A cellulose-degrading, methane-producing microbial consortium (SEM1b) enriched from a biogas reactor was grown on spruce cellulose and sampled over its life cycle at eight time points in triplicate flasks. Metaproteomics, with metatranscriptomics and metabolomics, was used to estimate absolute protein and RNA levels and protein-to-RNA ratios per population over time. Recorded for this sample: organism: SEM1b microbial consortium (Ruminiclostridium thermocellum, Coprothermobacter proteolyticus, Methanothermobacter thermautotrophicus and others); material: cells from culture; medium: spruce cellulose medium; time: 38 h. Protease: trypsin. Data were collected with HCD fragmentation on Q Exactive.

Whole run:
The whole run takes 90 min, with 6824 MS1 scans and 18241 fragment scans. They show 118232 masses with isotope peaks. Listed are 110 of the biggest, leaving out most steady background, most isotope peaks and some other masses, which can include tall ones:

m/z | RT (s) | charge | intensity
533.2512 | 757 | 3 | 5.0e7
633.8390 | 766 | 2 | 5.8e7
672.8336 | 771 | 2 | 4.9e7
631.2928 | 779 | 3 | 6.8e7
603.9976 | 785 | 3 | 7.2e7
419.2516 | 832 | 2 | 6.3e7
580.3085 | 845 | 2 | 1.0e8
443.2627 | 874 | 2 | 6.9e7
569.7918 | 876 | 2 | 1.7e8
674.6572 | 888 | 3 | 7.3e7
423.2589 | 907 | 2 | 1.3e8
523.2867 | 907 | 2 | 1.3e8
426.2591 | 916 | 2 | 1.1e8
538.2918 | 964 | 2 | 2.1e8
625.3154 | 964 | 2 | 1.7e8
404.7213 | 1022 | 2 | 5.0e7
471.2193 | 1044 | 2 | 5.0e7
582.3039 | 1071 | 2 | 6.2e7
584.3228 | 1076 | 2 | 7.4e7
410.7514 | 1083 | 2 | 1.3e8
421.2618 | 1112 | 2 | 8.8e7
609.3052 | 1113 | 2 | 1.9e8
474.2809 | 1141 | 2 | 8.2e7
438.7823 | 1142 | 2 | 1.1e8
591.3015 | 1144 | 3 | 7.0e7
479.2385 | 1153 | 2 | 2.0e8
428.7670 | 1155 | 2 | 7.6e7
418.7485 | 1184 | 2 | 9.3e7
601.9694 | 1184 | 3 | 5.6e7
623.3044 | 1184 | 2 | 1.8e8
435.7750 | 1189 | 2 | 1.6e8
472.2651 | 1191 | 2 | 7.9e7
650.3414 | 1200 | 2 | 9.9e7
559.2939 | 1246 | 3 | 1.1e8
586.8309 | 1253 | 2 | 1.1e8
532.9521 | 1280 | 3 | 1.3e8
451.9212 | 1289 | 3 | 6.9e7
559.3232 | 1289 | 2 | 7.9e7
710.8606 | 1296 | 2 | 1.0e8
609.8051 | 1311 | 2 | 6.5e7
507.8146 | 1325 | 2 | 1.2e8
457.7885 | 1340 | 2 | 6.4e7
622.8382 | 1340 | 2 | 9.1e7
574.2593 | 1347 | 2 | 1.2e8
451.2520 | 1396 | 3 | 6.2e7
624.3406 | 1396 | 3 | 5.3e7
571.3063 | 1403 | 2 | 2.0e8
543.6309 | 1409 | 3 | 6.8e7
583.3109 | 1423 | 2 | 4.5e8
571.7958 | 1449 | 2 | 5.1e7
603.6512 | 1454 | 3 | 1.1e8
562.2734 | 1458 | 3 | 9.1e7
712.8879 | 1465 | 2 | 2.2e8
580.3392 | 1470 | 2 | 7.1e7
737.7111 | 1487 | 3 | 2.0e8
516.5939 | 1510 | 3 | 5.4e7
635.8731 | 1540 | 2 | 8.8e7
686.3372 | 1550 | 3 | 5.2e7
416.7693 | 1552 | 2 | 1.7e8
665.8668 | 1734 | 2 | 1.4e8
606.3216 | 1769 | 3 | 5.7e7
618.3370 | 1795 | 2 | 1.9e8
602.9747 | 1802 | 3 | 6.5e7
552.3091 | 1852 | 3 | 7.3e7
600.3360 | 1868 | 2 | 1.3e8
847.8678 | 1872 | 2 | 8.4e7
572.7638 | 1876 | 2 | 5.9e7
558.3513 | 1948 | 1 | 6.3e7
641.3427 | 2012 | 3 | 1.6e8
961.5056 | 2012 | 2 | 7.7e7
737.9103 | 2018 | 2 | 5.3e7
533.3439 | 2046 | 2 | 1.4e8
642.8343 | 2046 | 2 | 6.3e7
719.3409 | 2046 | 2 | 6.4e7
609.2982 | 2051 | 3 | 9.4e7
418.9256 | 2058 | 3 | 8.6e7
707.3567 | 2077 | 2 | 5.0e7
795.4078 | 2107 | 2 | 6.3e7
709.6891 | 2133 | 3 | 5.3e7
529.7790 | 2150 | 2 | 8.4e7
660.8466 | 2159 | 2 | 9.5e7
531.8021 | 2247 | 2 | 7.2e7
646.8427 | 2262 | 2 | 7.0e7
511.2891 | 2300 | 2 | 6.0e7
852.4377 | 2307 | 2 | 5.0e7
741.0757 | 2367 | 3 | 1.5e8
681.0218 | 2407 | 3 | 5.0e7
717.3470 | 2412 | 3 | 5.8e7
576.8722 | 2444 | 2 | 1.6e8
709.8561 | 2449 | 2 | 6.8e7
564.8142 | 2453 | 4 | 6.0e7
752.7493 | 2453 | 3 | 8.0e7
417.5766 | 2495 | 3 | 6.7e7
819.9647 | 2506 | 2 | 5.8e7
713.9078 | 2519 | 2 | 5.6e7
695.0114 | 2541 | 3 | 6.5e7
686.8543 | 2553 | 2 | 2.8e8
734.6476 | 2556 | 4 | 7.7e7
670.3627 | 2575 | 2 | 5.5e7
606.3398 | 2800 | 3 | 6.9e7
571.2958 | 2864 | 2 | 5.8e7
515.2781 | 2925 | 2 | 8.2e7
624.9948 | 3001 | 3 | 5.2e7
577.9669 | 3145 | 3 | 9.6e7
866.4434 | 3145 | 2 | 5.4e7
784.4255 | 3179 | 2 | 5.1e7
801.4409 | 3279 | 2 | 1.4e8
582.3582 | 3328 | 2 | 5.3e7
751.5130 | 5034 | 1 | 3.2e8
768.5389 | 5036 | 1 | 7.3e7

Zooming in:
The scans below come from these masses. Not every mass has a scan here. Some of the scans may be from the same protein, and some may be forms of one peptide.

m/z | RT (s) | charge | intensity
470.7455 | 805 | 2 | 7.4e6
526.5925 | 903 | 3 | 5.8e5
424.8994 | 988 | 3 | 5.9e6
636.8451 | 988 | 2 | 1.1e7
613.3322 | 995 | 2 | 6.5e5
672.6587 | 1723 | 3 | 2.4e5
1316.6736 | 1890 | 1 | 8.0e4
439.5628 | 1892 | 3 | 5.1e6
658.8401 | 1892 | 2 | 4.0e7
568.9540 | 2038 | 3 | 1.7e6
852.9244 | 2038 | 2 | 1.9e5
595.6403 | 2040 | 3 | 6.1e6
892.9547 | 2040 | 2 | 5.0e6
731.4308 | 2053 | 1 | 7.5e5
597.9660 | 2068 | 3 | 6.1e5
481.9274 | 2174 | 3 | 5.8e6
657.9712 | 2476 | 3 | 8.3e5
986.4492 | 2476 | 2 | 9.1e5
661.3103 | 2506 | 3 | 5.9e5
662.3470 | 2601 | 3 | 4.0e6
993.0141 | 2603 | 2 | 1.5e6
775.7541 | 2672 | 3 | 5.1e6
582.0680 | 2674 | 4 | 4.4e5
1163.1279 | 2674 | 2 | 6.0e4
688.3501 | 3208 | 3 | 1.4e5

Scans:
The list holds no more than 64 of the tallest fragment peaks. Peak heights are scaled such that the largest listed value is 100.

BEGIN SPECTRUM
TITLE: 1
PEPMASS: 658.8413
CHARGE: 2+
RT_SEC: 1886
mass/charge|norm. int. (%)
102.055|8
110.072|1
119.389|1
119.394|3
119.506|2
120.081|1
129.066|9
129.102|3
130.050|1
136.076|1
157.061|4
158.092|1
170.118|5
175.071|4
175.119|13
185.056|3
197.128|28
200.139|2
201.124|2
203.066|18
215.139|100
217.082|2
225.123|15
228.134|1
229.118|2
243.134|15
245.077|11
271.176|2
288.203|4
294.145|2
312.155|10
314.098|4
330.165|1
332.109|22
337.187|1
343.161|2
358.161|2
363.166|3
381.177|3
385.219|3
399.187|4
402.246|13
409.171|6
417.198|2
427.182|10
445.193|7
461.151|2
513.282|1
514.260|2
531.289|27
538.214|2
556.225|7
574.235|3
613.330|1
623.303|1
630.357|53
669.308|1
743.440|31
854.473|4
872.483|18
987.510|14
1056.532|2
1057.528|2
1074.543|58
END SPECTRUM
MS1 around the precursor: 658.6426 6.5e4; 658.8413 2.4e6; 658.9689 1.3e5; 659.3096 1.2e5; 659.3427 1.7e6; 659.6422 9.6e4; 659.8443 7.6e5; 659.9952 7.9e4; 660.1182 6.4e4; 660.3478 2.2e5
Peak assignments:
175.119: y1
288.203: y2
402.246: y3
531.289: y4
630.357: y5
743.440: y6
872.483: y7
987.510: y8
1074.543: y9
243.134: b2
330.165: b3
445.193: b4
574.235: b5
158.092: y1-NH3
271.176: y2-NH3
385.219: y3-NH3
513.282: y4-H2O
514.260: y4-NH3
613.330: y5-NH3
854.473: y7-H2O
1056.532: y9-H2O
225.123: b2-H2O
312.155: b3-H2O
427.182: b4-H2O
556.225: b5-H2O
669.308: b6-H2O
102.055: a1
215.139: a2
417.198: a4
175.071: int. SD-CO
185.056: int. SD-H2O
200.139: int. NI-CO
201.124: int. IS
203.066: int. SD
217.082: int. DE-CO
228.134: int. NI
229.118: int. VE
245.077: int. DE
314.098: int. SDE-H2O
332.109: int. SDE
343.161: int. VEN
358.161: int. DEI
1057.528: y9-H2O iso1
Interpretation: EISDEIVENIR
Chance of being right: 99%
Protein: D-3-phosphoglycerate dehydrogenase (Cthe_3035, A3DJV2, Acetivibrio thermocellus)

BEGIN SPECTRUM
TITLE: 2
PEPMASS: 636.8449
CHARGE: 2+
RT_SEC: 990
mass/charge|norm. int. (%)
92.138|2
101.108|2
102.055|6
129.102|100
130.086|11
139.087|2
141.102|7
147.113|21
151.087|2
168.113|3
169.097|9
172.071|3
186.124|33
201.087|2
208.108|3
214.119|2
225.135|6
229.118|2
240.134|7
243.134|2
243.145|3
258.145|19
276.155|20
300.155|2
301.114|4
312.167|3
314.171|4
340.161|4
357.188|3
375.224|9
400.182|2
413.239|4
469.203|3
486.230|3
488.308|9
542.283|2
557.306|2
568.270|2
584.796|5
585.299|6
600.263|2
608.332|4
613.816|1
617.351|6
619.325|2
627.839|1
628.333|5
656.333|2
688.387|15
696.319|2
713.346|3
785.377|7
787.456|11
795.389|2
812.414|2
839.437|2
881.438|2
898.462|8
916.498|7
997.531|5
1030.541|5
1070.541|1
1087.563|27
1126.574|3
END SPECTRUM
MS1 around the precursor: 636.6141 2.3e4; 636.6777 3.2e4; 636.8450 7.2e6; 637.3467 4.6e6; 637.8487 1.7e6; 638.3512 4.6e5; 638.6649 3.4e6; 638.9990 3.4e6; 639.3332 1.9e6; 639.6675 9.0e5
Peak assignments:
147.113: y1
276.155: y2
375.224: y3
488.308: y4
617.351: y5
688.387: y6
787.456: y7
916.498: y8
1030.541: y9
1087.563: y10
608.332: y11 2+
186.124: b2
243.145: b3
357.188: b4
486.230: b5
585.299: b6
656.333: b7
785.377: b8
898.462: b9
997.531: b10
1126.574: b11
129.102: y1-H2O
130.086: y1-NH3
258.145: y2-H2O
1070.541: y10-NH3
168.113: b2-H2O
169.097: b2-NH3
225.135: b3-H2O
340.161: b4-NH3
469.203: b5-NH3
568.270: b6-NH3
881.438: b9-NH3
557.306: a6
627.839: precursor-H2O 2+
628.333: precursor-NH3 2+
172.071: int. GN
201.087: int. AE
229.118: int. EV
243.134: int. EL
300.155: int. EVA
301.114: int. GNE
314.171: int. AEL
400.182: int. GNEV
413.239: int. VAEL
101.108: imm K
102.055: imm E
Interpretation: GKGNEVAELVEK
Chance of being right: 99%
Protein: D-3-phosphoglycerate dehydrogenase (Cthe_3035, A3DJV2, Acetivibrio thermocellus)

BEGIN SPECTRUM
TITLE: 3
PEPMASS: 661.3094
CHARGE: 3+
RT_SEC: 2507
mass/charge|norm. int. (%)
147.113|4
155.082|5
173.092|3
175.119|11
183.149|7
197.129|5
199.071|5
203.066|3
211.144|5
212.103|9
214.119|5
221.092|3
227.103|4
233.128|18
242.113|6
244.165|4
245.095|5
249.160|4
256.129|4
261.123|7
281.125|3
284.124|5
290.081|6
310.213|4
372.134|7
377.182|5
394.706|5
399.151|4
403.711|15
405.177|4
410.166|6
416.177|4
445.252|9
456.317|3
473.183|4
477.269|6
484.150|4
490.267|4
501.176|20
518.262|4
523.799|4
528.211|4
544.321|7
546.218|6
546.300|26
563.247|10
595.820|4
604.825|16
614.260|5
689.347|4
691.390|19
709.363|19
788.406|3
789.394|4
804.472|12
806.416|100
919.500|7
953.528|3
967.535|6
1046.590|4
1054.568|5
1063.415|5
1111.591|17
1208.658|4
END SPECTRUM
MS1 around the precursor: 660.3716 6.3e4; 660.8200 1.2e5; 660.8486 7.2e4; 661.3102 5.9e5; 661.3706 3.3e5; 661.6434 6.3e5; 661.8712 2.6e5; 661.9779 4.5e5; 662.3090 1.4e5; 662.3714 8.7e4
Peak assignments:
175.119: y1
445.252: y4
546.300: y5
709.363: y6
806.416: y7
403.711: y7 2+
919.500: y8
203.066: b2
416.177: b4
563.247: b5
1063.415: b9
788.406: y7-H2O
789.394: y7-NH3
394.706: y7-H2O 2+
284.124: b3-H2O
399.151: b4-NH3
546.218: b5-NH3
183.149: int. LP-CO
211.144: int. LP
212.103: int. PN
214.119: int. VN
233.128: int. PY-CO
261.123: int. PY
290.081: int. C[Carbamidomethyl]E
372.134: int. PNC[Carbamidomethyl]
501.176: int. PNC[Carbamidomethyl]E
614.260: int. PNC[Carbamidomethyl]EL
Interpretation: N[Deamidated]SVNFPNC[Carbamidomethyl]ELPYTGNVR
Chance of being right: 95%
Protein: D-3-phosphoglycerate dehydrogenase (Cthe_3035, A3DJV2, Acetivibrio thermocellus)

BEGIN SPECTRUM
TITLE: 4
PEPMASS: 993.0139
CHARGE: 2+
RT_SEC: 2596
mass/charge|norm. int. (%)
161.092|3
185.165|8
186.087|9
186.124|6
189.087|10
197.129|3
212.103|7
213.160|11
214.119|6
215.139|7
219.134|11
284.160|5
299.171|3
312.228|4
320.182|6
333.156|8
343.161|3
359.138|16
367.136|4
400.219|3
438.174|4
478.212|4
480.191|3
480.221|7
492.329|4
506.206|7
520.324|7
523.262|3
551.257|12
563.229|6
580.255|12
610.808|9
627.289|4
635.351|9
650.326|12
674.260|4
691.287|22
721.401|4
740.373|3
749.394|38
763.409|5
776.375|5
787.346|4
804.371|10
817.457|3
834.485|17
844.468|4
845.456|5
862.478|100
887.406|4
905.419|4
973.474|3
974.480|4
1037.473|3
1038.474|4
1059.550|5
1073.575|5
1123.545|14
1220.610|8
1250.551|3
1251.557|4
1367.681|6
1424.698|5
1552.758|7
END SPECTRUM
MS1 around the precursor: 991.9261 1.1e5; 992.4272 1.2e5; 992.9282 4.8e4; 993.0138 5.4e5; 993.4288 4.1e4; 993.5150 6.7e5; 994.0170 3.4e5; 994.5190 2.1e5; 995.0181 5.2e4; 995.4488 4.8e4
Peak assignments:
219.134: y2
320.182: y3
1123.545: y10
213.160: b2
312.228: b3
520.324: b5
635.351: b6
749.394: b7
862.478: b8
1073.575: b10
1220.610: b11
610.808: b11 2+
1367.681: b12
1424.698: b13
1552.758: b14
1059.550: y10-CH4SO
844.468: b8-H2O
845.456: b8-NH3
185.165: a2
492.329: a5
721.401: a7
834.485: a8
161.092: int. TS-CO
186.087: int. GQ
189.087: int. TS
197.129: int. IT-H2O
212.103: int. PN
215.139: int. IT
299.171: int. GQI
333.156: int. FGQ
343.161: int. DNI
359.138: int. PNM[Oxidation]
367.136: int. HDN
400.219: int. GQIT
438.174: int. AHDN
480.191: int. M[Oxidation]FGQ
480.221: int. HDNI
506.206: int. PNM[Oxidation]F
563.229: int. PNM[Oxidation]FG
691.287: int. PNM[Oxidation]FGQ
Interpretation: VIVAHDNIPNM[Oxidation]FGQITSL
Chance of being right: 99%
Protein: D-3-phosphoglycerate dehydrogenase (Cthe_3035, A3DJV2, Acetivibrio thermocellus)

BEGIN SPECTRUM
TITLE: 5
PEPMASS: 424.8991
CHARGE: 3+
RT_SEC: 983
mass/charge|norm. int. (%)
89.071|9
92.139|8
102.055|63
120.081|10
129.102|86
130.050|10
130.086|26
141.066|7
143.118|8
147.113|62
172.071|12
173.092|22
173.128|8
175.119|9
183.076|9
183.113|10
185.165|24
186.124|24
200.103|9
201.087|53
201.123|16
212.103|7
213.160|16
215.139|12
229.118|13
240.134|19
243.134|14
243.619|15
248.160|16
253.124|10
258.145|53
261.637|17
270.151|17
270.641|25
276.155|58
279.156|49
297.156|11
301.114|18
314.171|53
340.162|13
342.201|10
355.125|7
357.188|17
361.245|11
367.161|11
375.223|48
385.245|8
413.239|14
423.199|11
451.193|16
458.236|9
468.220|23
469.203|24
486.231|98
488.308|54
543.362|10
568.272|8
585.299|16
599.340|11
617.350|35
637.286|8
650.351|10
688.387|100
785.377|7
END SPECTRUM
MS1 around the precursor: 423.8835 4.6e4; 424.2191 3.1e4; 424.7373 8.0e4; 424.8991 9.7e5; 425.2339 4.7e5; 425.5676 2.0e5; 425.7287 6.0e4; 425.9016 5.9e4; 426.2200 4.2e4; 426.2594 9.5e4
The same neutral mass as scan 2, at another charge and at about the same time. Shared peaks include scan 2's b6, b8, y1, y2, y3, y4, y5 and y6.
Peak assignments:
147.113: y1
276.155: y2
375.223: y3
488.308: y4
617.350: y5
688.387: y6
186.124: b2
357.188: b4
486.231: b5
243.619: b5 2+
585.299: b6
785.377: b8
129.102: y1-H2O
130.086: y1-NH3
258.145: y2-H2O
599.340: y5-H2O
340.162: b4-NH3
468.220: b5-H2O
469.203: b5-NH3
568.272: b6-NH3
458.236: a5
172.071: int. GN
173.092: int. AE-CO
183.076: int. AE-H2O
185.165: int. LV-CO
201.087: int. AE
201.123: int. EV-CO
213.160: int. LV
215.139: int. EL-CO
229.118: int. EV
243.134: int. EL
301.114: int. GNE
314.171: int. AEL
342.201: int. ELV
413.239: int. VAEL
102.055: imm E
Interpretation: GKGNEVAELVEK
Chance of being right: 99%
Protein: D-3-phosphoglycerate dehydrogenase (Cthe_3035, A3DJV2, Acetivibrio thermocellus)

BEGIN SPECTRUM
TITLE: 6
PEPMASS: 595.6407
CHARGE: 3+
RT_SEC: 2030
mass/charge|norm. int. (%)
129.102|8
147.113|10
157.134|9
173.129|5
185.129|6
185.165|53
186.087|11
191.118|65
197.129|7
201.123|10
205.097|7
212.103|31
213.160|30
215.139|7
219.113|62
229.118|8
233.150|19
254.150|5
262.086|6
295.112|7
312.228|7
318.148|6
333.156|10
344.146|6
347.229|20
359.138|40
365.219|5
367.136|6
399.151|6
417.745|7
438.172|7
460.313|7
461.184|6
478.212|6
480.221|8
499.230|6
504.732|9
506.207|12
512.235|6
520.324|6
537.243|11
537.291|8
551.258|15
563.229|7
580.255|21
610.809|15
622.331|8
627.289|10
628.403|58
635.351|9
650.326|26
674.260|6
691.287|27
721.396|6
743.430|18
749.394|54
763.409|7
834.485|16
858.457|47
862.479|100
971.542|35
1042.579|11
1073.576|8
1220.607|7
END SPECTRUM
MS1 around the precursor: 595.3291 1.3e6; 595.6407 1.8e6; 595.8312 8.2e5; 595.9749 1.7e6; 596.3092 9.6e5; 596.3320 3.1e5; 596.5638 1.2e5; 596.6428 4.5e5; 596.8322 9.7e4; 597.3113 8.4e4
Compared with scan 4, this peptide measures about 200.11 Da lighter. Recurring here: that scan's b3, b5, b6, b7, b8, b10, b11 and b11 2+.
Peak assignments:
233.150: y2
213.160: b2
312.228: b3
520.324: b5
635.351: b6
749.394: b7
862.479: b8
1073.576: b10
537.291: b10 2+
1220.607: b11
610.809: b11 2+
215.139: y2-H2O
185.165: a2
721.396: a7
834.485: a8
333.156: int. FGQ
359.138: int. PNM[Oxidation]
367.136: int. HDN
438.172: int. AHDN
480.221: int. HDNI
506.207: int. PNM[Oxidation]F
563.229: int. PNM[Oxidation]FG
691.287: int. PNM[Oxidation]FGQ
Interpretation: VIVAHDNIPNM[Oxidation]FGQIT
Chance of being right: 99%
Protein: D-3-phosphoglycerate dehydrogenase (Cthe_3035, A3DJV2, Acetivibrio thermocellus)

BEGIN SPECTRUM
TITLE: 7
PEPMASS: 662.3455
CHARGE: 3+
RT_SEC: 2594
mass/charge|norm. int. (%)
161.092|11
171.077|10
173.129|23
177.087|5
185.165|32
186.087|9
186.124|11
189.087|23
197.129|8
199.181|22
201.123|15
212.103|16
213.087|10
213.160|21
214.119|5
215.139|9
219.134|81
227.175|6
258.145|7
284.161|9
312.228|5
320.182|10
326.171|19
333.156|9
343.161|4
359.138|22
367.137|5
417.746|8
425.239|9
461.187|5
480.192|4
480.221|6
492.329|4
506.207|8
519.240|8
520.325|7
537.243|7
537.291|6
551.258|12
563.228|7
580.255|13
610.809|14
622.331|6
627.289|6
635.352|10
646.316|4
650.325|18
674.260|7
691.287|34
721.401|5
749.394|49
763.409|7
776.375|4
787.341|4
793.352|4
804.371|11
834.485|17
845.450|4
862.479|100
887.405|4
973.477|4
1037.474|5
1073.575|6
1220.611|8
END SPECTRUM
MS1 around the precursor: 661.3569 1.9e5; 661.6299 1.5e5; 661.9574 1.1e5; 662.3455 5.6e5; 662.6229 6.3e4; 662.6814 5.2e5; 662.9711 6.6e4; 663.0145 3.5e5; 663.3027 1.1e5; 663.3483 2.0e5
The same neutral mass as scan 4, at another charge and at about the same time. Recurring here: that scan's b6, b7, b8, b10, b11, b11 2+, y2 and y3.
Peak assignments:
219.134: y2
320.182: y3
213.160: b2
312.228: b3
520.325: b5
635.352: b6
749.394: b7
862.479: b8
1073.575: b10
537.291: b10 2+
1220.611: b11
610.809: b11 2+
201.123: y2-H2O
845.450: b8-NH3
185.165: a2
492.329: a5
721.401: a7
834.485: a8
161.092: int. TS-CO
171.077: int. TS-H2O
186.087: int. GQ
189.087: int. TS
197.129: int. IT-H2O
212.103: int. PN
215.139: int. IT
333.156: int. FGQ
343.161: int. DNI
359.138: int. PNM[Oxidation]
367.137: int. HDN
480.192: int. M[Oxidation]FGQ
480.221: int. HDNI
506.207: int. PNM[Oxidation]F
563.228: int. PNM[Oxidation]FG
691.287: int. PNM[Oxidation]FGQ
Interpretation: VIVAHDNIPNM[Oxidation]FGQITSL
Chance of being right: 99%
Protein: D-3-phosphoglycerate dehydrogenase (Cthe_3035, A3DJV2, Acetivibrio thermocellus)

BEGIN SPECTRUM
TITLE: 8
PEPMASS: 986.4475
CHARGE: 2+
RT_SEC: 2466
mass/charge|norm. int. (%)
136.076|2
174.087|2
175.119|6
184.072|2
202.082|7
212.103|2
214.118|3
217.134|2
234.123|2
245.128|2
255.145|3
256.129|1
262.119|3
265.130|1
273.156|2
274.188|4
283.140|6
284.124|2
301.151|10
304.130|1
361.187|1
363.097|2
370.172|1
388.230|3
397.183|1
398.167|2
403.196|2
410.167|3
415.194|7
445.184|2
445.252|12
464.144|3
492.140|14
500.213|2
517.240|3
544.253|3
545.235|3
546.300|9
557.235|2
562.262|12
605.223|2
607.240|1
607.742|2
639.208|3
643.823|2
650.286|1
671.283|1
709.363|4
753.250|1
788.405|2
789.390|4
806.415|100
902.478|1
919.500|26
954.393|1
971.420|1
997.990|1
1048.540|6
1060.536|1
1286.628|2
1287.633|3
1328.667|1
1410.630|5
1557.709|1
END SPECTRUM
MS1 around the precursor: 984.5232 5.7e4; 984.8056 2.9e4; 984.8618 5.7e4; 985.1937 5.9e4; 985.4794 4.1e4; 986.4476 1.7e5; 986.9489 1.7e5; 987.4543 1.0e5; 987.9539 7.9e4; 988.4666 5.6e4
Against scan 3, this peptide measures about 10.03 Da lighter. Recurring here: scan 3's y1, y4, y5, y6, y7 and y8.
Peak assignments:
175.119: y1
274.188: y2
388.230: y3
445.252: y4
546.300: y5
709.363: y6
806.415: y7
919.500: y8
1048.540: y9
1410.630: y12
1557.709: y13
202.082: b2
301.151: b3
415.194: b4
562.262: b5
788.405: y7-H2O
789.390: y7-NH3
902.478: y8-NH3
184.072: b2-H2O
283.140: b3-H2O
284.124: b3-NH3
397.183: b4-H2O
398.167: b4-NH3
544.253: b5-H2O
545.235: b5-NH3
174.087: a2
273.156: a3
212.103: int. PN
214.118: int. VN
217.134: int. FP-CO
234.123: int. NF-CO
245.128: int. FP
262.119: int. NF
361.187: int. VNF
363.097: int. PNC[Trioxidation]
492.140: int. PNC[Trioxidation]E
605.223: int. PNC[Trioxidation]EL
136.076: imm Y
Interpretation: NSVNFPNC[Trioxidation]ELPYTGNVR
Chance of being right: 85%
Protein: D-3-phosphoglycerate dehydrogenase (Cthe_3035, A3DJV2, Acetivibrio thermocellus)

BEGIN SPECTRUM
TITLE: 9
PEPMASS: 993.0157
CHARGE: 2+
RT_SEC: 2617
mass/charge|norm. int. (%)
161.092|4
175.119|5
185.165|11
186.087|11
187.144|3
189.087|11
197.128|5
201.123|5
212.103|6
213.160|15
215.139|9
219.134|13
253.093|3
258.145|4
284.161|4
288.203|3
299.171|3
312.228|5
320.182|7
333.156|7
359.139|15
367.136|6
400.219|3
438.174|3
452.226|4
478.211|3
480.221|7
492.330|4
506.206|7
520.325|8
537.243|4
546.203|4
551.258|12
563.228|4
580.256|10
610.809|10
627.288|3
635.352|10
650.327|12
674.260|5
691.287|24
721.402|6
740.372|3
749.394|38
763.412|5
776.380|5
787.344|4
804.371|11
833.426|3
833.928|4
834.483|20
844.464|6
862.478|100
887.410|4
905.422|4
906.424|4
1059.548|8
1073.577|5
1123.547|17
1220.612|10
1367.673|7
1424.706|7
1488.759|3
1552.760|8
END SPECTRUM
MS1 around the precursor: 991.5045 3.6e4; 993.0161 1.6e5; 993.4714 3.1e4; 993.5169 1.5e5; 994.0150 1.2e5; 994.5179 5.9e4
Same neutral mass as scan 7, in a different charge state and at about the same time. The peaks in common include that scan's b6, b7, b8, b10, b11, b11 2+, y2 and y3.
Peak assignments:
219.134: y2
320.182: y3
1123.547: y10
213.160: b2
312.228: b3
520.325: b5
635.352: b6
749.394: b7
862.478: b8
1073.577: b10
1220.612: b11
610.809: b11 2+
1367.673: b12
1424.706: b13
1552.760: b14
833.426: b15 2+
201.123: y2-H2O
1059.548: y10-CH4SO
844.464: b8-H2O
1488.759: b14-CH4SO
185.165: a2
492.330: a5
721.402: a7
834.483: a8
161.092: int. TS-CO
186.087: int. GQ
187.144: int. IT-CO
189.087: int. TS
197.128: int. IT-H2O
212.103: int. PN
215.139: int. IT
253.093: int. HD
299.171: int. GQI
333.156: int. FGQ
359.139: int. PNM[Oxidation]
367.136: int. HDN
400.219: int. GQIT
438.174: int. AHDN
480.221: int. HDNI
506.206: int. PNM[Oxidation]F
563.228: int. PNM[Oxidation]FG
691.287: int. PNM[Oxidation]FGQ
833.928: b15 2+ iso1
Interpretation: VIVAHDNIPNM[Oxidation]FGQITSL
Chance of being right: 99%
Protein: D-3-phosphoglycerate dehydrogenase (Cthe_3035, A3DJV2, Acetivibrio thermocellus)

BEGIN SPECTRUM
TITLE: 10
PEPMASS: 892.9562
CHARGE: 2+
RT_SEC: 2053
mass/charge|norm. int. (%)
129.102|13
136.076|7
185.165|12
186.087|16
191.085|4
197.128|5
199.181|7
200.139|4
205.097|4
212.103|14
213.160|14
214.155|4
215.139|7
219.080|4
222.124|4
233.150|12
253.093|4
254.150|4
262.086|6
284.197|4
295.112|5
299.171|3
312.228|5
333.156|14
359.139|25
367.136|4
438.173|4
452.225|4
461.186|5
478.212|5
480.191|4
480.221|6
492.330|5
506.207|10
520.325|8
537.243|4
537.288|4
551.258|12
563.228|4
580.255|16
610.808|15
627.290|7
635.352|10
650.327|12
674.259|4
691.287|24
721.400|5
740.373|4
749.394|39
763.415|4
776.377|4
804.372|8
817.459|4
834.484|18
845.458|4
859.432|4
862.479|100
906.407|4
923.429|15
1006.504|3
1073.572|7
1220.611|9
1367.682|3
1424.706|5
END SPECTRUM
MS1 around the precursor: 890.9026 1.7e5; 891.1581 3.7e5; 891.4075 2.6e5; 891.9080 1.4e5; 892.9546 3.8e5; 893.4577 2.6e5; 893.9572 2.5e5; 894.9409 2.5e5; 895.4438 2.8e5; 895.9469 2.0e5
Same neutral mass as scan 6, at another charge and at about the same time. Recurring here: that scan's b6, b7, b8, b10, b10 2+, b11, b11 2+ and y2.
Peak assignments:
233.150: y2
923.429: y8
213.160: b2
312.228: b3
520.325: b5
635.352: b6
749.394: b7
862.479: b8
1073.572: b10
537.288: b10 2+
1220.611: b11
610.808: b11 2+
1367.682: b12
1424.706: b13
215.139: y2-H2O
859.432: y8-CH4SO
906.407: y8-NH3
845.458: b8-NH3
185.165: a2
492.330: a5
721.400: a7
834.484: a8
186.087: int. GQ
205.097: int. FG
212.103: int. PN
253.093: int. HD
262.086: int. NM[Oxidation]
284.197: int. IVA
295.112: int. M[Oxidation]F
299.171: int. GQI
333.156: int. FGQ
359.139: int. PNM[Oxidation]
367.136: int. HDN
438.173: int. AHDN
480.191: int. M[Oxidation]FGQ
480.221: int. HDNI
506.207: int. PNM[Oxidation]F
563.228: int. PNM[Oxidation]FG
691.287: int. PNM[Oxidation]FGQ
Interpretation: VIVAHDNIPNM[Oxidation]FGQIT
Chance of being right: 99%
Protein: D-3-phosphoglycerate dehydrogenase (Cthe_3035, A3DJV2, Acetivibrio thermocellus)

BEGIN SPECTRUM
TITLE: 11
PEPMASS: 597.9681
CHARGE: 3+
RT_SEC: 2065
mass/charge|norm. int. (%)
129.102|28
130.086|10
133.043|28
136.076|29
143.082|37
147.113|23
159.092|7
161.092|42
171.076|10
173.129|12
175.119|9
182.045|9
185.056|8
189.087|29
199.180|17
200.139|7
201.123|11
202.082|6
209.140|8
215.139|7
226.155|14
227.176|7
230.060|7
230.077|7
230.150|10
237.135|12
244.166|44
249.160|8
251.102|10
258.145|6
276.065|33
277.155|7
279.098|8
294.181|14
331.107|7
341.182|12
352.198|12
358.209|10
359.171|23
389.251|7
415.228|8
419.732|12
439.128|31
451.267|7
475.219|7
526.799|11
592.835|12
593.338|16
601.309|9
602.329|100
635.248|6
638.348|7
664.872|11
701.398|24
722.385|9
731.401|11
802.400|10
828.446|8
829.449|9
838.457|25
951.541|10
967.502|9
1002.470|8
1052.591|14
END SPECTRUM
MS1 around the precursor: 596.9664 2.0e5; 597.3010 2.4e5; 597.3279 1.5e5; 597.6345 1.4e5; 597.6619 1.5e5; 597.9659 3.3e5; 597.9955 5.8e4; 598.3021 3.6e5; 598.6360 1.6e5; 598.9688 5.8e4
Peak assignments:
147.113: y1
244.166: y2
358.209: y3
602.329: y5
701.398: y6
838.457: y7
419.732: y7 2+
951.541: y8
1052.591: y9
526.799: y9 2+
664.872: y11 2+
722.385: y12 2+
802.400: y13 2+
189.087: b2
129.102: y1-H2O
130.086: y1-NH3
226.155: y2-H2O
341.182: y3-NH3
171.076: b2-H2O
331.107: b3-H2O
161.092: a2
209.140: int. HV-CO
215.139: int. IT
237.135: int. HV
249.160: int. YI-CO
251.102: int. DY-CO
276.065: int. C[Carbamidomethyl]D
277.155: int. YI
279.098: int. DY
352.198: int. TIH
359.171: int. PFN
439.128: int. C[Carbamidomethyl]DY
451.267: int. TIHV
133.043: imm C(cam)
136.076: imm Y
Interpretation: STC[Carbamidomethyl]DYITIHVPFNPK
Chance of being right: 90%
Protein: D-3-phosphoglycerate dehydrogenase (Cthe_3035, A3DJV2, Acetivibrio thermocellus)

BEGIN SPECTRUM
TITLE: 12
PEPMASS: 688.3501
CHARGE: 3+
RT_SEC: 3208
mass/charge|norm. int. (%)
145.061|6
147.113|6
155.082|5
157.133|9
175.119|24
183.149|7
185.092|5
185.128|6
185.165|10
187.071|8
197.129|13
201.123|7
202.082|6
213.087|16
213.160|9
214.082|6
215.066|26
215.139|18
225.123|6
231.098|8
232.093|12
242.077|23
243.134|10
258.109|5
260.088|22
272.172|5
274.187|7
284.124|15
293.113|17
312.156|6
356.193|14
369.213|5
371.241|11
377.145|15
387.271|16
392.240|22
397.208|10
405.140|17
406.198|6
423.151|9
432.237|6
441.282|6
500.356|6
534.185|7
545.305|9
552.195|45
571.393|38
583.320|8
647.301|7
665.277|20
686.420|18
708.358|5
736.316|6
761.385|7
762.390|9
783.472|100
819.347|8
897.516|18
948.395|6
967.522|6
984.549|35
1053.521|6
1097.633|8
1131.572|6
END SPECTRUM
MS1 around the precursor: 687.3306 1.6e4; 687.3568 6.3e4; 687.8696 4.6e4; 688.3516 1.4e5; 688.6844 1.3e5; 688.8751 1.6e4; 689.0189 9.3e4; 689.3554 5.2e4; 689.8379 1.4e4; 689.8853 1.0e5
Peak assignments:
175.119: y1
274.187: y2
387.271: y3
500.356: y4
571.393: y5
686.420: y6
783.472: y7
392.240: y7 2+
897.516: y8
984.549: y9
1097.633: y10
260.088: b2
423.151: b3
552.195: b4
665.277: b5
736.316: b6
967.522: y9-NH3
242.077: b2-H2O
405.140: b3-H2O
534.185: b4-H2O
819.347: b7-H2O
948.395: b8-H2O
145.061: a1
232.093: a2
157.133: int. IA-CO
185.092: int. PD-CO
185.128: int. IA
185.165: int. LV-CO
187.071: int. DA
201.123: int. IS
202.082: int. SN
213.087: int. PD
213.160: int. LV
215.139: int. EI-CO
225.123: int. EI-H2O
231.098: int. TE
243.134: int. EI
284.124: int. PDA
293.113: int. YE
397.208: int. PDAI
406.198: int. YEI
Interpretation: [Carbamidomethyl]-DSYEIATEISNPDAILVR
Chance of being right: 70%
Protein: D-3-phosphoglycerate dehydrogenase (Cthe_3035, A3DJV2, Acetivibrio thermocellus), if the peptide is right

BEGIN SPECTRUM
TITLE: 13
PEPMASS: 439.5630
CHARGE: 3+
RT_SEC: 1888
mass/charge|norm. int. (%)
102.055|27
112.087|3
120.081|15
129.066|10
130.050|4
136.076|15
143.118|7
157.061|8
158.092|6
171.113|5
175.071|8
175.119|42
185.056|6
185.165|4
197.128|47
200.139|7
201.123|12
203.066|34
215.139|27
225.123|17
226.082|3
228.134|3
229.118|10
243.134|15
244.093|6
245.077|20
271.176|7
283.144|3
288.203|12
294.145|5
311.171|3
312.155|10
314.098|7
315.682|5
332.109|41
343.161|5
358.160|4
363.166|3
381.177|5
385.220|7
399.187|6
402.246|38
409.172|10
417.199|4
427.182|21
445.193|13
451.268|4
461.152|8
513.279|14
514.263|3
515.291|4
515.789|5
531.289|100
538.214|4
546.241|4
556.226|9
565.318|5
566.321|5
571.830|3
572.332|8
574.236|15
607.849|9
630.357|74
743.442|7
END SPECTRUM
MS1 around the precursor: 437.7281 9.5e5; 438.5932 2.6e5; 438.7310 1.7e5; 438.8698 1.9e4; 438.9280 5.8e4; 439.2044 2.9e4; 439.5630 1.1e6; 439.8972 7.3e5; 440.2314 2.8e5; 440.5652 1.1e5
Same neutral mass as scan 1, in a different charge state and at about the same time. Shared peaks include scan 1's b4, b5, y1, y2, y3, y4, y5 and y6.
Peak assignments:
175.119: y1
288.203: y2
402.246: y3
531.289: y4
630.357: y5
315.682: y5 2+
743.442: y6
243.134: b2
445.193: b4
574.236: b5
158.092: y1-NH3
271.176: y2-NH3
385.220: y3-NH3
513.279: y4-H2O
514.263: y4-NH3
225.123: b2-H2O
312.155: b3-H2O
427.182: b4-H2O
556.226: b5-H2O
102.055: a1
215.139: a2
417.199: a4
546.241: a5
175.071: int. SD-CO
185.056: int. SD-H2O
200.139: int. NI-CO
201.123: int. IS
203.066: int. SD
226.082: int. EN-H2O
228.134: int. NI
229.118: int. VE
244.093: int. EN
245.077: int. DE
314.098: int. SDE-H2O
332.109: int. SDE
343.161: int. VEN
358.160: int. DEI
112.087: imm R-NH3
Interpretation: EISDEIVENIR
Chance of being right: 99%
Protein: D-3-phosphoglycerate dehydrogenase (Cthe_3035, A3DJV2, Acetivibrio thermocellus)

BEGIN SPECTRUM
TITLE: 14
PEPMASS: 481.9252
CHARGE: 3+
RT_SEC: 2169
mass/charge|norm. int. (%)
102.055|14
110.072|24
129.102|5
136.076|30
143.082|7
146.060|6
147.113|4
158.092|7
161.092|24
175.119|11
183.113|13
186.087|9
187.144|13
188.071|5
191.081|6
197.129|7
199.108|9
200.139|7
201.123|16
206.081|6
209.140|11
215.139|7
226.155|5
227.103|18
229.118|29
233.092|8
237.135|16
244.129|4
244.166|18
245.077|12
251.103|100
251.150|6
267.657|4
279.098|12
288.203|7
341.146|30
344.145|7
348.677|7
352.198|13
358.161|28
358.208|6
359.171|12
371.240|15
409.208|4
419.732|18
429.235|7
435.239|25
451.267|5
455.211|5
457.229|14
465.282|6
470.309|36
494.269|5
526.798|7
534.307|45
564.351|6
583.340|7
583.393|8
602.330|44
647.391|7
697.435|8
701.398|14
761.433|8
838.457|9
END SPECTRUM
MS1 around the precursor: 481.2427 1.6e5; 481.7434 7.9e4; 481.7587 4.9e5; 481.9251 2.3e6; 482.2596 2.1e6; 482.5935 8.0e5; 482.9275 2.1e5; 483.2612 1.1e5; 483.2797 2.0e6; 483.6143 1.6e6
Against scan 11, the neutral mass is about 348.13 Da lighter. Shared peaks include scan 11's y1, y2, y3, y5, y6, y7, y7 2+ and y9 2+.
Peak assignments:
147.113: y1
244.166: y2
358.208: y3
602.330: y5
701.398: y6
838.457: y7
419.732: y7 2+
526.798: y9 2+
583.340: y10 2+
279.098: b2
129.102: y1-H2O
226.155: y2-H2O
251.103: a2
352.198: int. TIH
359.171: int. PFN
451.267: int. TIHV
465.282: int. ITIH
110.072: imm H
136.076: imm Y
Interpretation: DYITIHVPFNPK
Chance of being right: 90%
Protein: D-3-phosphoglycerate dehydrogenase (Cthe_3035, A3DJV2, Acetivibrio thermocellus)

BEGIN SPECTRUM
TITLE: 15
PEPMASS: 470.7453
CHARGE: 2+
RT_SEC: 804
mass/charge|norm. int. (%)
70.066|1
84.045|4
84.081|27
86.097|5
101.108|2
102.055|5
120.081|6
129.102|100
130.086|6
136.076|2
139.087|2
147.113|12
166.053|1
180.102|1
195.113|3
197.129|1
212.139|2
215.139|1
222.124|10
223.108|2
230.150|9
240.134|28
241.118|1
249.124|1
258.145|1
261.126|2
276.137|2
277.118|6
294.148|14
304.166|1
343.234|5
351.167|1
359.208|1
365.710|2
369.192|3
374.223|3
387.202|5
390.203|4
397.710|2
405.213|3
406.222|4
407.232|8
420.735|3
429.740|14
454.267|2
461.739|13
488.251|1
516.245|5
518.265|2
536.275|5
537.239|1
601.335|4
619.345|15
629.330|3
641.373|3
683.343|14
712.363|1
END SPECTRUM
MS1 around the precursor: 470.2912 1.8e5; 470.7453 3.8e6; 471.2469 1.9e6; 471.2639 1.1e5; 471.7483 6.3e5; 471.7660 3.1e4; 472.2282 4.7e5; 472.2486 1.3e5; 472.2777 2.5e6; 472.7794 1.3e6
Peak assignments:
147.113: y1
294.148: y2
407.232: y3
536.275: y4
683.343: y5
406.222: y6 2+
258.145: b2
405.213: b3
129.102: y1-H2O
130.086: y1-NH3
276.137: y2-H2O
277.118: y2-NH3
343.234: y3-CH4SO
390.203: y3-NH3
518.265: y4-H2O
619.345: y5-CH4SO
374.223: y6-CH4SO 2+
397.710: y6-NH3 2+
240.134: b2-H2O
241.118: b2-NH3
387.202: b3-H2O
516.245: b4-H2O
629.330: b5-H2O
102.055: a1
230.150: a2
461.739: precursor-H2O 2+
261.126: int. IM[Oxidation]
537.239: int. FEIM[Oxidation]
84.045: imm E-H2O
84.081: imm K-NH3
86.097: imm L/I
101.108: imm K
120.081: imm F
Interpretation: EKFEIM[Oxidation]K
Chance of being right: 99%
Protein: D-3-phosphoglycerate dehydrogenase (Cthe_3035, A3DJV2, Acetivibrio thermocellus)

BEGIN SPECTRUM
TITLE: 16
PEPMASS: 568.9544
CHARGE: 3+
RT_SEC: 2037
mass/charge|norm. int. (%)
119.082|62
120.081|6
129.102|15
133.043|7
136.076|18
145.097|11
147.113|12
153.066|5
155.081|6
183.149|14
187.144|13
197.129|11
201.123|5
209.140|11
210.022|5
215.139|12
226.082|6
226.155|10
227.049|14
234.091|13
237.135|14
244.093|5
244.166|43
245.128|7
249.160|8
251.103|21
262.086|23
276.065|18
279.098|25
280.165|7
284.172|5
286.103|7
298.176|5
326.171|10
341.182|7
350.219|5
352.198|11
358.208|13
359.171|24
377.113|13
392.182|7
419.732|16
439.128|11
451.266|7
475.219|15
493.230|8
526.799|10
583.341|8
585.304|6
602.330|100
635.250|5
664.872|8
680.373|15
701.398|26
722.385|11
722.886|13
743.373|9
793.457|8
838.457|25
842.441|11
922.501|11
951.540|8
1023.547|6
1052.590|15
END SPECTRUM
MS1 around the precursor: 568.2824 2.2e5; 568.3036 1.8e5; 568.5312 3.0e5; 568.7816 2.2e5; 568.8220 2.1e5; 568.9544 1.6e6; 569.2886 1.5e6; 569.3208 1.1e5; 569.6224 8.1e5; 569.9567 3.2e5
Against scan 11, the neutral mass is about 87.04 Da lighter. Recurring here: that scan's y6, y7, y7 2+, y8, y9, y9 2+, y11 2+ and y12 2+.
Peak assignments:
147.113: y1
244.166: y2
358.208: y3
602.330: y5
701.398: y6
838.457: y7
419.732: y7 2+
951.540: y8
1052.590: y9
526.799: y9 2+
583.341: y10 2+
664.872: y11 2+
722.385: y12 2+
262.086: b2
377.113: b3
129.102: y1-H2O
226.155: y2-H2O
341.182: y3-NH3
585.304: y5-NH3
635.250: b5-H2O
234.091: a2
187.144: int. IT-CO
197.129: int. VP
209.140: int. HV-CO
215.139: int. IT
237.135: int. HV
245.128: int. PF
251.103: int. DY-CO
276.065: int. C[Carbamidomethyl]D
279.098: int. DY
350.219: int. IHV
352.198: int. TIH
359.171: int. PFN
392.182: int. DYI
439.128: int. C[Carbamidomethyl]DY
451.266: int. TIHV
493.230: int. DYIT
120.081: imm F
133.043: imm C(cam)
136.076: imm Y
722.886: y12 2+ iso1
Interpretation: TC[Carbamidomethyl]DYITIHVPFNPK
Chance of being right: 99%
Protein: D-3-phosphoglycerate dehydrogenase (Cthe_3035, A3DJV2, Acetivibrio thermocellus)

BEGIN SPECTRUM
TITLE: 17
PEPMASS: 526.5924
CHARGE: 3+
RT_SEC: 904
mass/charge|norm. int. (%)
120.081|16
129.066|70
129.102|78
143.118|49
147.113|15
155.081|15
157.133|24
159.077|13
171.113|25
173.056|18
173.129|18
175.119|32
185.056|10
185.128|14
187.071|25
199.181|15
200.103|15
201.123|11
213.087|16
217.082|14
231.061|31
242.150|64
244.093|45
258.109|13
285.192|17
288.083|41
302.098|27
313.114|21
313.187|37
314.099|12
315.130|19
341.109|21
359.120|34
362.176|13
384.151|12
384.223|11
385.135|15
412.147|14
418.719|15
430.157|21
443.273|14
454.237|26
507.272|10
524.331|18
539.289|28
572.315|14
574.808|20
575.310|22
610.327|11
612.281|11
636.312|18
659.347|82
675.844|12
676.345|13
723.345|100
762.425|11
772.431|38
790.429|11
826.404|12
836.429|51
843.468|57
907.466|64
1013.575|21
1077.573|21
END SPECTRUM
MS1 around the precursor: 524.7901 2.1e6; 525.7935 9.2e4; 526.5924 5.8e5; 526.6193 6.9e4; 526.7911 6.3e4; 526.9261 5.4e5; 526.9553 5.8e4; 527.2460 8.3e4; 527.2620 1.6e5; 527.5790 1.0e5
Peak assignments: no ion series assigned
Interpretation: none found

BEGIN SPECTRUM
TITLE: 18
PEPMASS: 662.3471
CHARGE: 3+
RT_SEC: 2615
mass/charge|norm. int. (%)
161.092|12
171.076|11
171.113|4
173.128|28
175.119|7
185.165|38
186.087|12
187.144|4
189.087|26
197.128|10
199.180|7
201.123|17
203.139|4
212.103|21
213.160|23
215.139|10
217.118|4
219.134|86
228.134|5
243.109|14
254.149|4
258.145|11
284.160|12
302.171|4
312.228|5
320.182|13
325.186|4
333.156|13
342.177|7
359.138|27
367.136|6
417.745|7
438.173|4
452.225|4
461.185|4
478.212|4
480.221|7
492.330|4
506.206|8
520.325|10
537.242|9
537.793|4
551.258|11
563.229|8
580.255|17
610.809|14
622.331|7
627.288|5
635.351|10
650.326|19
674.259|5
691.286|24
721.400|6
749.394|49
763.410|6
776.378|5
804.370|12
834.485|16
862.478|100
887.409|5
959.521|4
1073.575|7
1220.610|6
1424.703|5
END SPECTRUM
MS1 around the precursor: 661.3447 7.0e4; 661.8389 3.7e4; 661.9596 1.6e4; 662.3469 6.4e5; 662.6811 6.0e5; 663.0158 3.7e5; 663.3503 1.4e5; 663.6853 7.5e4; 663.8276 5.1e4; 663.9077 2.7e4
The same neutral mass as scan 9, in a different charge state and at about the same time. Recurring here: scan 9's b7, b8, b10, b11, b11 2+, b13, y2 and y3.
Peak assignments:
219.134: y2
320.182: y3
213.160: b2
312.228: b3
520.325: b5
635.351: b6
749.394: b7
862.478: b8
1073.575: b10
1220.610: b11
610.809: b11 2+
1424.703: b13
201.123: y2-H2O
302.171: y3-H2O
185.165: a2
492.330: a5
721.400: a7
834.485: a8
161.092: int. TS-CO
171.076: int. TS-H2O
171.113: int. VA
186.087: int. GQ
187.144: int. IT-CO
189.087: int. TS
197.128: int. IT-H2O
212.103: int. PN
215.139: int. IT
228.134: int. NI
325.186: int. NIP
333.156: int. FGQ
359.138: int. PNM[Oxidation]
367.136: int. HDN
438.173: int. AHDN
480.221: int. HDNI
506.206: int. PNM[Oxidation]F
563.229: int. PNM[Oxidation]FG
691.286: int. PNM[Oxidation]FGQ
Interpretation: VIVAHDNIPNM[Oxidation]FGQITSL
Chance of being right: 99%
Protein: D-3-phosphoglycerate dehydrogenase (Cthe_3035, A3DJV2, Acetivibrio thermocellus)

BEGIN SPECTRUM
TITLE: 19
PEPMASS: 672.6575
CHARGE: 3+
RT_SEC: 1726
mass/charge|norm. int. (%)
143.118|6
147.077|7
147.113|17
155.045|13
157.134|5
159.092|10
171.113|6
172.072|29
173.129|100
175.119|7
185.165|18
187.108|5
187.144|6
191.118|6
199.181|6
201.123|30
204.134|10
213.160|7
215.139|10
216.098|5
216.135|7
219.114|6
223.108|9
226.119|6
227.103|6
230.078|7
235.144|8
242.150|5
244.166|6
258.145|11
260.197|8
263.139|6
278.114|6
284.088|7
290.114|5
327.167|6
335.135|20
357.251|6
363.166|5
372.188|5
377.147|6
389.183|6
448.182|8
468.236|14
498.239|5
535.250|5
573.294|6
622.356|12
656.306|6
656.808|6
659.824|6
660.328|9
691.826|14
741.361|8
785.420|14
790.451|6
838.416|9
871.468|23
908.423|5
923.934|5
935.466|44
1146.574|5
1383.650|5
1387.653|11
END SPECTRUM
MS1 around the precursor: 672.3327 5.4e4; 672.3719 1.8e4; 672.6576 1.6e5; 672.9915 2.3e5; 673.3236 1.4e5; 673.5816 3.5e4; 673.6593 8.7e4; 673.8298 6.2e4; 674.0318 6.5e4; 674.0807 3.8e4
Peak assignments:
147.113: y1
204.134: y2
498.239: y4
741.361: y6
838.416: y7
935.466: y8
468.236: y8 2+
656.306: y11 2+
691.826: y12 2+
908.423: y16 2+
201.123: b2
258.145: b3
372.188: b4
535.250: b5
187.108: y2-NH3
871.468: y8-CH4SO
659.824: y12-CH4SO 2+
173.129: a2
143.118: int. LG-CO
171.113: int. LG
172.072: int. GN
191.118: int. AF-CO
219.114: int. AF
230.078: int. ND
235.144: int. YV-CO
263.139: int. YV
278.114: int. NY
335.135: int. GNY
377.147: int. FND
448.182: int. AFND
656.808: y11 2+ iso1
Interpretation: SLGNYVAFNDPPKDM[Oxidation]FGK
Chance of being right: 99%
Protein: Tyrosine--tRNA ligase (tyrS, B5Y9R1, Coprothermobacter proteolyticus)

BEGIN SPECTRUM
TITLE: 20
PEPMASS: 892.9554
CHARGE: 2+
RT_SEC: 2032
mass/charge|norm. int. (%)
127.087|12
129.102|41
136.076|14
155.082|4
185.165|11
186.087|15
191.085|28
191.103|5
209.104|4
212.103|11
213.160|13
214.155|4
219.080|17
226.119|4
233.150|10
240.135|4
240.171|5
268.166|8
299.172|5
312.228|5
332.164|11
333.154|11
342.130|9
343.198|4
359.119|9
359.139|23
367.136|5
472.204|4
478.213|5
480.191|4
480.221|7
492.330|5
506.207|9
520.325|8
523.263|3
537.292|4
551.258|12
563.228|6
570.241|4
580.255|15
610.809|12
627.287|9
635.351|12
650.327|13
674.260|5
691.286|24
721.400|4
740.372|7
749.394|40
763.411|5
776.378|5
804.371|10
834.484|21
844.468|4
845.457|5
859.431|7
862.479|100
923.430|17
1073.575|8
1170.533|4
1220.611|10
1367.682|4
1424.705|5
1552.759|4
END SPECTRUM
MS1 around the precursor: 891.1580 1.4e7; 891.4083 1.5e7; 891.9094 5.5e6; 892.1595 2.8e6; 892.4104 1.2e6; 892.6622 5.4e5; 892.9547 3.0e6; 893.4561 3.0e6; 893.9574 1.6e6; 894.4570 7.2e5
The same precursor as scan 10 and at about the same time. Recurring here: that scan's b10, b10 2+, b11, b11 2+, b12, b13, y2 and y8.
Peak assignments:
233.150: y2
923.430: y8
213.160: b2
312.228: b3
520.325: b5
635.351: b6
749.394: b7
862.479: b8
1073.575: b10
537.292: b10 2+
1220.611: b11
610.809: b11 2+
1367.682: b12
1424.705: b13
1552.759: b14
343.198: y3-H2O
859.431: y8-CH4SO
844.468: b8-H2O
845.457: b8-NH3
185.165: a2
492.330: a5
721.400: a7
834.484: a8
299.172: int. GQI
333.154: int. FGQ
359.139: int. PNM[Oxidation]
367.136: int. HDN
480.191: int. M[Oxidation]FGQ
480.221: int. HDNI
506.207: int. PNM[Oxidation]F
563.228: int. PNM[Oxidation]FG
691.286: int. PNM[Oxidation]FGQ
Interpretation: VIVAHDNIPNM[Oxidation]FGQIT
Chance of being right: 99%
Protein: D-3-phosphoglycerate dehydrogenase (Cthe_3035, A3DJV2, Acetivibrio thermocellus)

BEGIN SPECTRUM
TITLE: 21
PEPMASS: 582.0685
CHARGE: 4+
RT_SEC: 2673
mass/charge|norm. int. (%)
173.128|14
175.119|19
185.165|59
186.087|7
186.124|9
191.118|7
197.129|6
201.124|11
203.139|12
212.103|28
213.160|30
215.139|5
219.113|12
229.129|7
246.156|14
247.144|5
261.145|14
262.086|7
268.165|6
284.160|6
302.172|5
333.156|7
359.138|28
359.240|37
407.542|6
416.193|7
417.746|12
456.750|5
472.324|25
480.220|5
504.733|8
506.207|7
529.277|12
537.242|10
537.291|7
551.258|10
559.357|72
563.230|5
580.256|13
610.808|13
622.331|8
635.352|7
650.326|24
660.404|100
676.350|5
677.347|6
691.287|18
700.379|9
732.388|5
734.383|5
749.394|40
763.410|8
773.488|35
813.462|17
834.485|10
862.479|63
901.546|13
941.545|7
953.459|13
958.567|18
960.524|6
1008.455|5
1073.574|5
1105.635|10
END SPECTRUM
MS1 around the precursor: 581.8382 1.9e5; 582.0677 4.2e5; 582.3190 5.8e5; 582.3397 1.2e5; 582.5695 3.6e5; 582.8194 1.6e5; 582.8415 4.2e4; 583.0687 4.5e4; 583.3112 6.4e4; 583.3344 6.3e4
Compared with scan 18, the neutral mass is about 340.23 Da heavier. Recurring here: that scan's b2, b6, b7, b8, b10 and b11 2+. Moved by the same mass: that scan's y2 to 559.357 (y5 here), y3 to 660.404 (y6 here).
Peak assignments:
175.119: y1
246.156: y2
359.240: y3
472.324: y4
559.357: y5
660.404: y6
773.488: y7
901.546: y8
958.567: y9
1105.635: y10
732.388: y13 2+
213.160: b2
635.352: b6
749.394: b7
862.479: b8
1073.574: b10
537.291: b10 2+
610.808: b11 2+
229.129: y2-NH3
941.545: y9-NH3
185.165: a2
834.485: a8
173.128: int. SL-CO
186.087: int. GQ
197.129: int. IT-H2O
201.124: int. SL
212.103: int. PN
215.139: int. IT
262.086: int. NM[Oxidation]
284.160: int. ITS-H2O
302.172: int. ITS
333.156: int. FGQ
359.138: int. PNM[Oxidation]
480.220: int. HDNI
506.207: int. PNM[Oxidation]F
563.230: int. PNM[Oxidation]FG
691.287: int. PNM[Oxidation]FGQ
Interpretation: VIVAHDNIPNM[Oxidation]FGQITSLIAR
Chance of being right: 99%
Protein: D-3-phosphoglycerate dehydrogenase (Cthe_3035, A3DJV2, Acetivibrio thermocellus)

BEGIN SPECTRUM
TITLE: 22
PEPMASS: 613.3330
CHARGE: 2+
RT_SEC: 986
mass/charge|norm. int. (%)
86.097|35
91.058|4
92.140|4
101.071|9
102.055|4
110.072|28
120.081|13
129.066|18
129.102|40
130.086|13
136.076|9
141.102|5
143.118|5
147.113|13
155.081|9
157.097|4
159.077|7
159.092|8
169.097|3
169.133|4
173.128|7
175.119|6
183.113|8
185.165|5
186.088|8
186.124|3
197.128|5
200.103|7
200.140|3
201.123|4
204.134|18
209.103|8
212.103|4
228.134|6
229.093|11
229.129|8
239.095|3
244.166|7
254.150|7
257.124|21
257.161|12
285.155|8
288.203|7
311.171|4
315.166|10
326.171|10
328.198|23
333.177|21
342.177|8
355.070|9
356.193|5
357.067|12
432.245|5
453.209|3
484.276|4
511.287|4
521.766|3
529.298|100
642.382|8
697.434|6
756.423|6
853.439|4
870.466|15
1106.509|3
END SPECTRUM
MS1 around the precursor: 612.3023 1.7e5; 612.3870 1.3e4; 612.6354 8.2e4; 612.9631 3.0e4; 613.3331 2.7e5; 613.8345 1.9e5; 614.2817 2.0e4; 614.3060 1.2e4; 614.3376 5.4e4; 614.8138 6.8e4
Peak assignments:
147.113: y1
333.177: y2
432.245: y3
529.298: y4
642.382: y5
756.423: y6
870.466: y7
129.066: b2
200.103: b3
257.124: b4
356.193: b5
129.102: y1-H2O
130.086: y1-NH3
315.166: y2-H2O
511.287: y4-H2O
853.439: y7-NH3
453.209: b6-NH3
101.071: a2
229.129: a4
328.198: a5
157.097: int. GV
169.133: int. PV-CO
186.088: int. GAG
197.128: int. PV
200.140: int. NI-CO
228.134: int. NI
229.093: int. NN
285.155: int. GAGV
342.177: int. NNI
86.097: imm L/I
Interpretation: AGAGVNNIPVE[Carbamidomethyl]K
Chance of being right: 70%
Protein: D-3-phosphoglycerate dehydrogenase (Cthe_3035, A3DJV2, Acetivibrio thermocellus), if the peptide is right

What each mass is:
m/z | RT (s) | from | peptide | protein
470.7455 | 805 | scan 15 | EKFEIM[Oxidation]K | D-3-phosphoglycerate dehydrogenase (A3DJV2)
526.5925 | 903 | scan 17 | unknown | -
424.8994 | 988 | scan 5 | GKGNEVAELVEK | D-3-phosphoglycerate dehydrogenase (A3DJV2)
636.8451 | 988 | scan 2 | GKGNEVAELVEK | D-3-phosphoglycerate dehydrogenase (A3DJV2)
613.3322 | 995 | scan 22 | AGAGVNNIPVE[Carbamidomethyl]K (uncertain) | D-3-phosphoglycerate dehydrogenase (A3DJV2), if the peptide is right
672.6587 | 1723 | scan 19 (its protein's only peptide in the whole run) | SLGNYVAFNDPPKDM[Oxidation]FGK | tyrS (rests on one peptide)
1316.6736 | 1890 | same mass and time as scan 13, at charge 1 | EISDEIVENIR | D-3-phosphoglycerate dehydrogenase (A3DJV2)
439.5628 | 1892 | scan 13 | EISDEIVENIR | D-3-phosphoglycerate dehydrogenase (A3DJV2)
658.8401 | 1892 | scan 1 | EISDEIVENIR | D-3-phosphoglycerate dehydrogenase (A3DJV2)
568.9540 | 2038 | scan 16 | TC[Carbamidomethyl]DYITIHVPFNPK | D-3-phosphoglycerate dehydrogenase (A3DJV2)
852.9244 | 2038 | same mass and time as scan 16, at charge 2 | TC[Carbamidomethyl]DYITIHVPFNPK | D-3-phosphoglycerate dehydrogenase (A3DJV2)
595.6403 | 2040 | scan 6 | VIVAHDNIPNM[Oxidation]FGQIT | D-3-phosphoglycerate dehydrogenase (A3DJV2)
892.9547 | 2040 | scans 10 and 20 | VIVAHDNIPNM[Oxidation]FGQIT | D-3-phosphoglycerate dehydrogenase (A3DJV2)
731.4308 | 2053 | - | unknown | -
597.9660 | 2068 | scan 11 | STC[Carbamidomethyl]DYITIHVPFNPK | D-3-phosphoglycerate dehydrogenase (A3DJV2)
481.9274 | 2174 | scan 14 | DYITIHVPFNPK | D-3-phosphoglycerate dehydrogenase (A3DJV2)
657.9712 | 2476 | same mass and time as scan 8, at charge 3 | NSVNFPNC[Trioxidation]ELPYTGNVR | D-3-phosphoglycerate dehydrogenase (A3DJV2)
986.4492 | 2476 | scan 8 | NSVNFPNC[Trioxidation]ELPYTGNVR | D-3-phosphoglycerate dehydrogenase (A3DJV2)
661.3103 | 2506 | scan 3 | N[Deamidated]SVNFPNC[Carbamidomethyl]ELPYTGNVR | D-3-phosphoglycerate dehydrogenase (A3DJV2)
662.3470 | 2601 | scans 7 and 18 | VIVAHDNIPNM[Oxidation]FGQITSL | D-3-phosphoglycerate dehydrogenase (A3DJV2)
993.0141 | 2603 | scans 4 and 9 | VIVAHDNIPNM[Oxidation]FGQITSL | D-3-phosphoglycerate dehydrogenase (A3DJV2)
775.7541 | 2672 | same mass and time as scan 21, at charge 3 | VIVAHDNIPNM[Oxidation]FGQITSLIAR | D-3-phosphoglycerate dehydrogenase (A3DJV2)
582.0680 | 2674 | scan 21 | VIVAHDNIPNM[Oxidation]FGQITSLIAR | D-3-phosphoglycerate dehydrogenase (A3DJV2)
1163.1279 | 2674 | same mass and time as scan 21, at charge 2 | VIVAHDNIPNM[Oxidation]FGQITSLIAR | D-3-phosphoglycerate dehydrogenase (A3DJV2)
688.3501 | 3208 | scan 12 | [Carbamidomethyl]-DSYEIATEISNPDAILVR (uncertain) | D-3-phosphoglycerate dehydrogenase (A3DJV2), if the peptide is right

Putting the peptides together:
- Scans 1, 2, 3, 4, 5, 6, 7, 8, 9, 10, 11, 13, 14, 15, 16, 18, 20 and 21: 10 peptides of D-3-phosphoglycerate dehydrogenase (Cthe_3035, A3DJV2, Acetivibrio thermocellus). These scans cover residues 114-125, 193-207, 215-221, 303-340 and 366-376 of its 391 residues. Scans 12 and 22 may belong here too.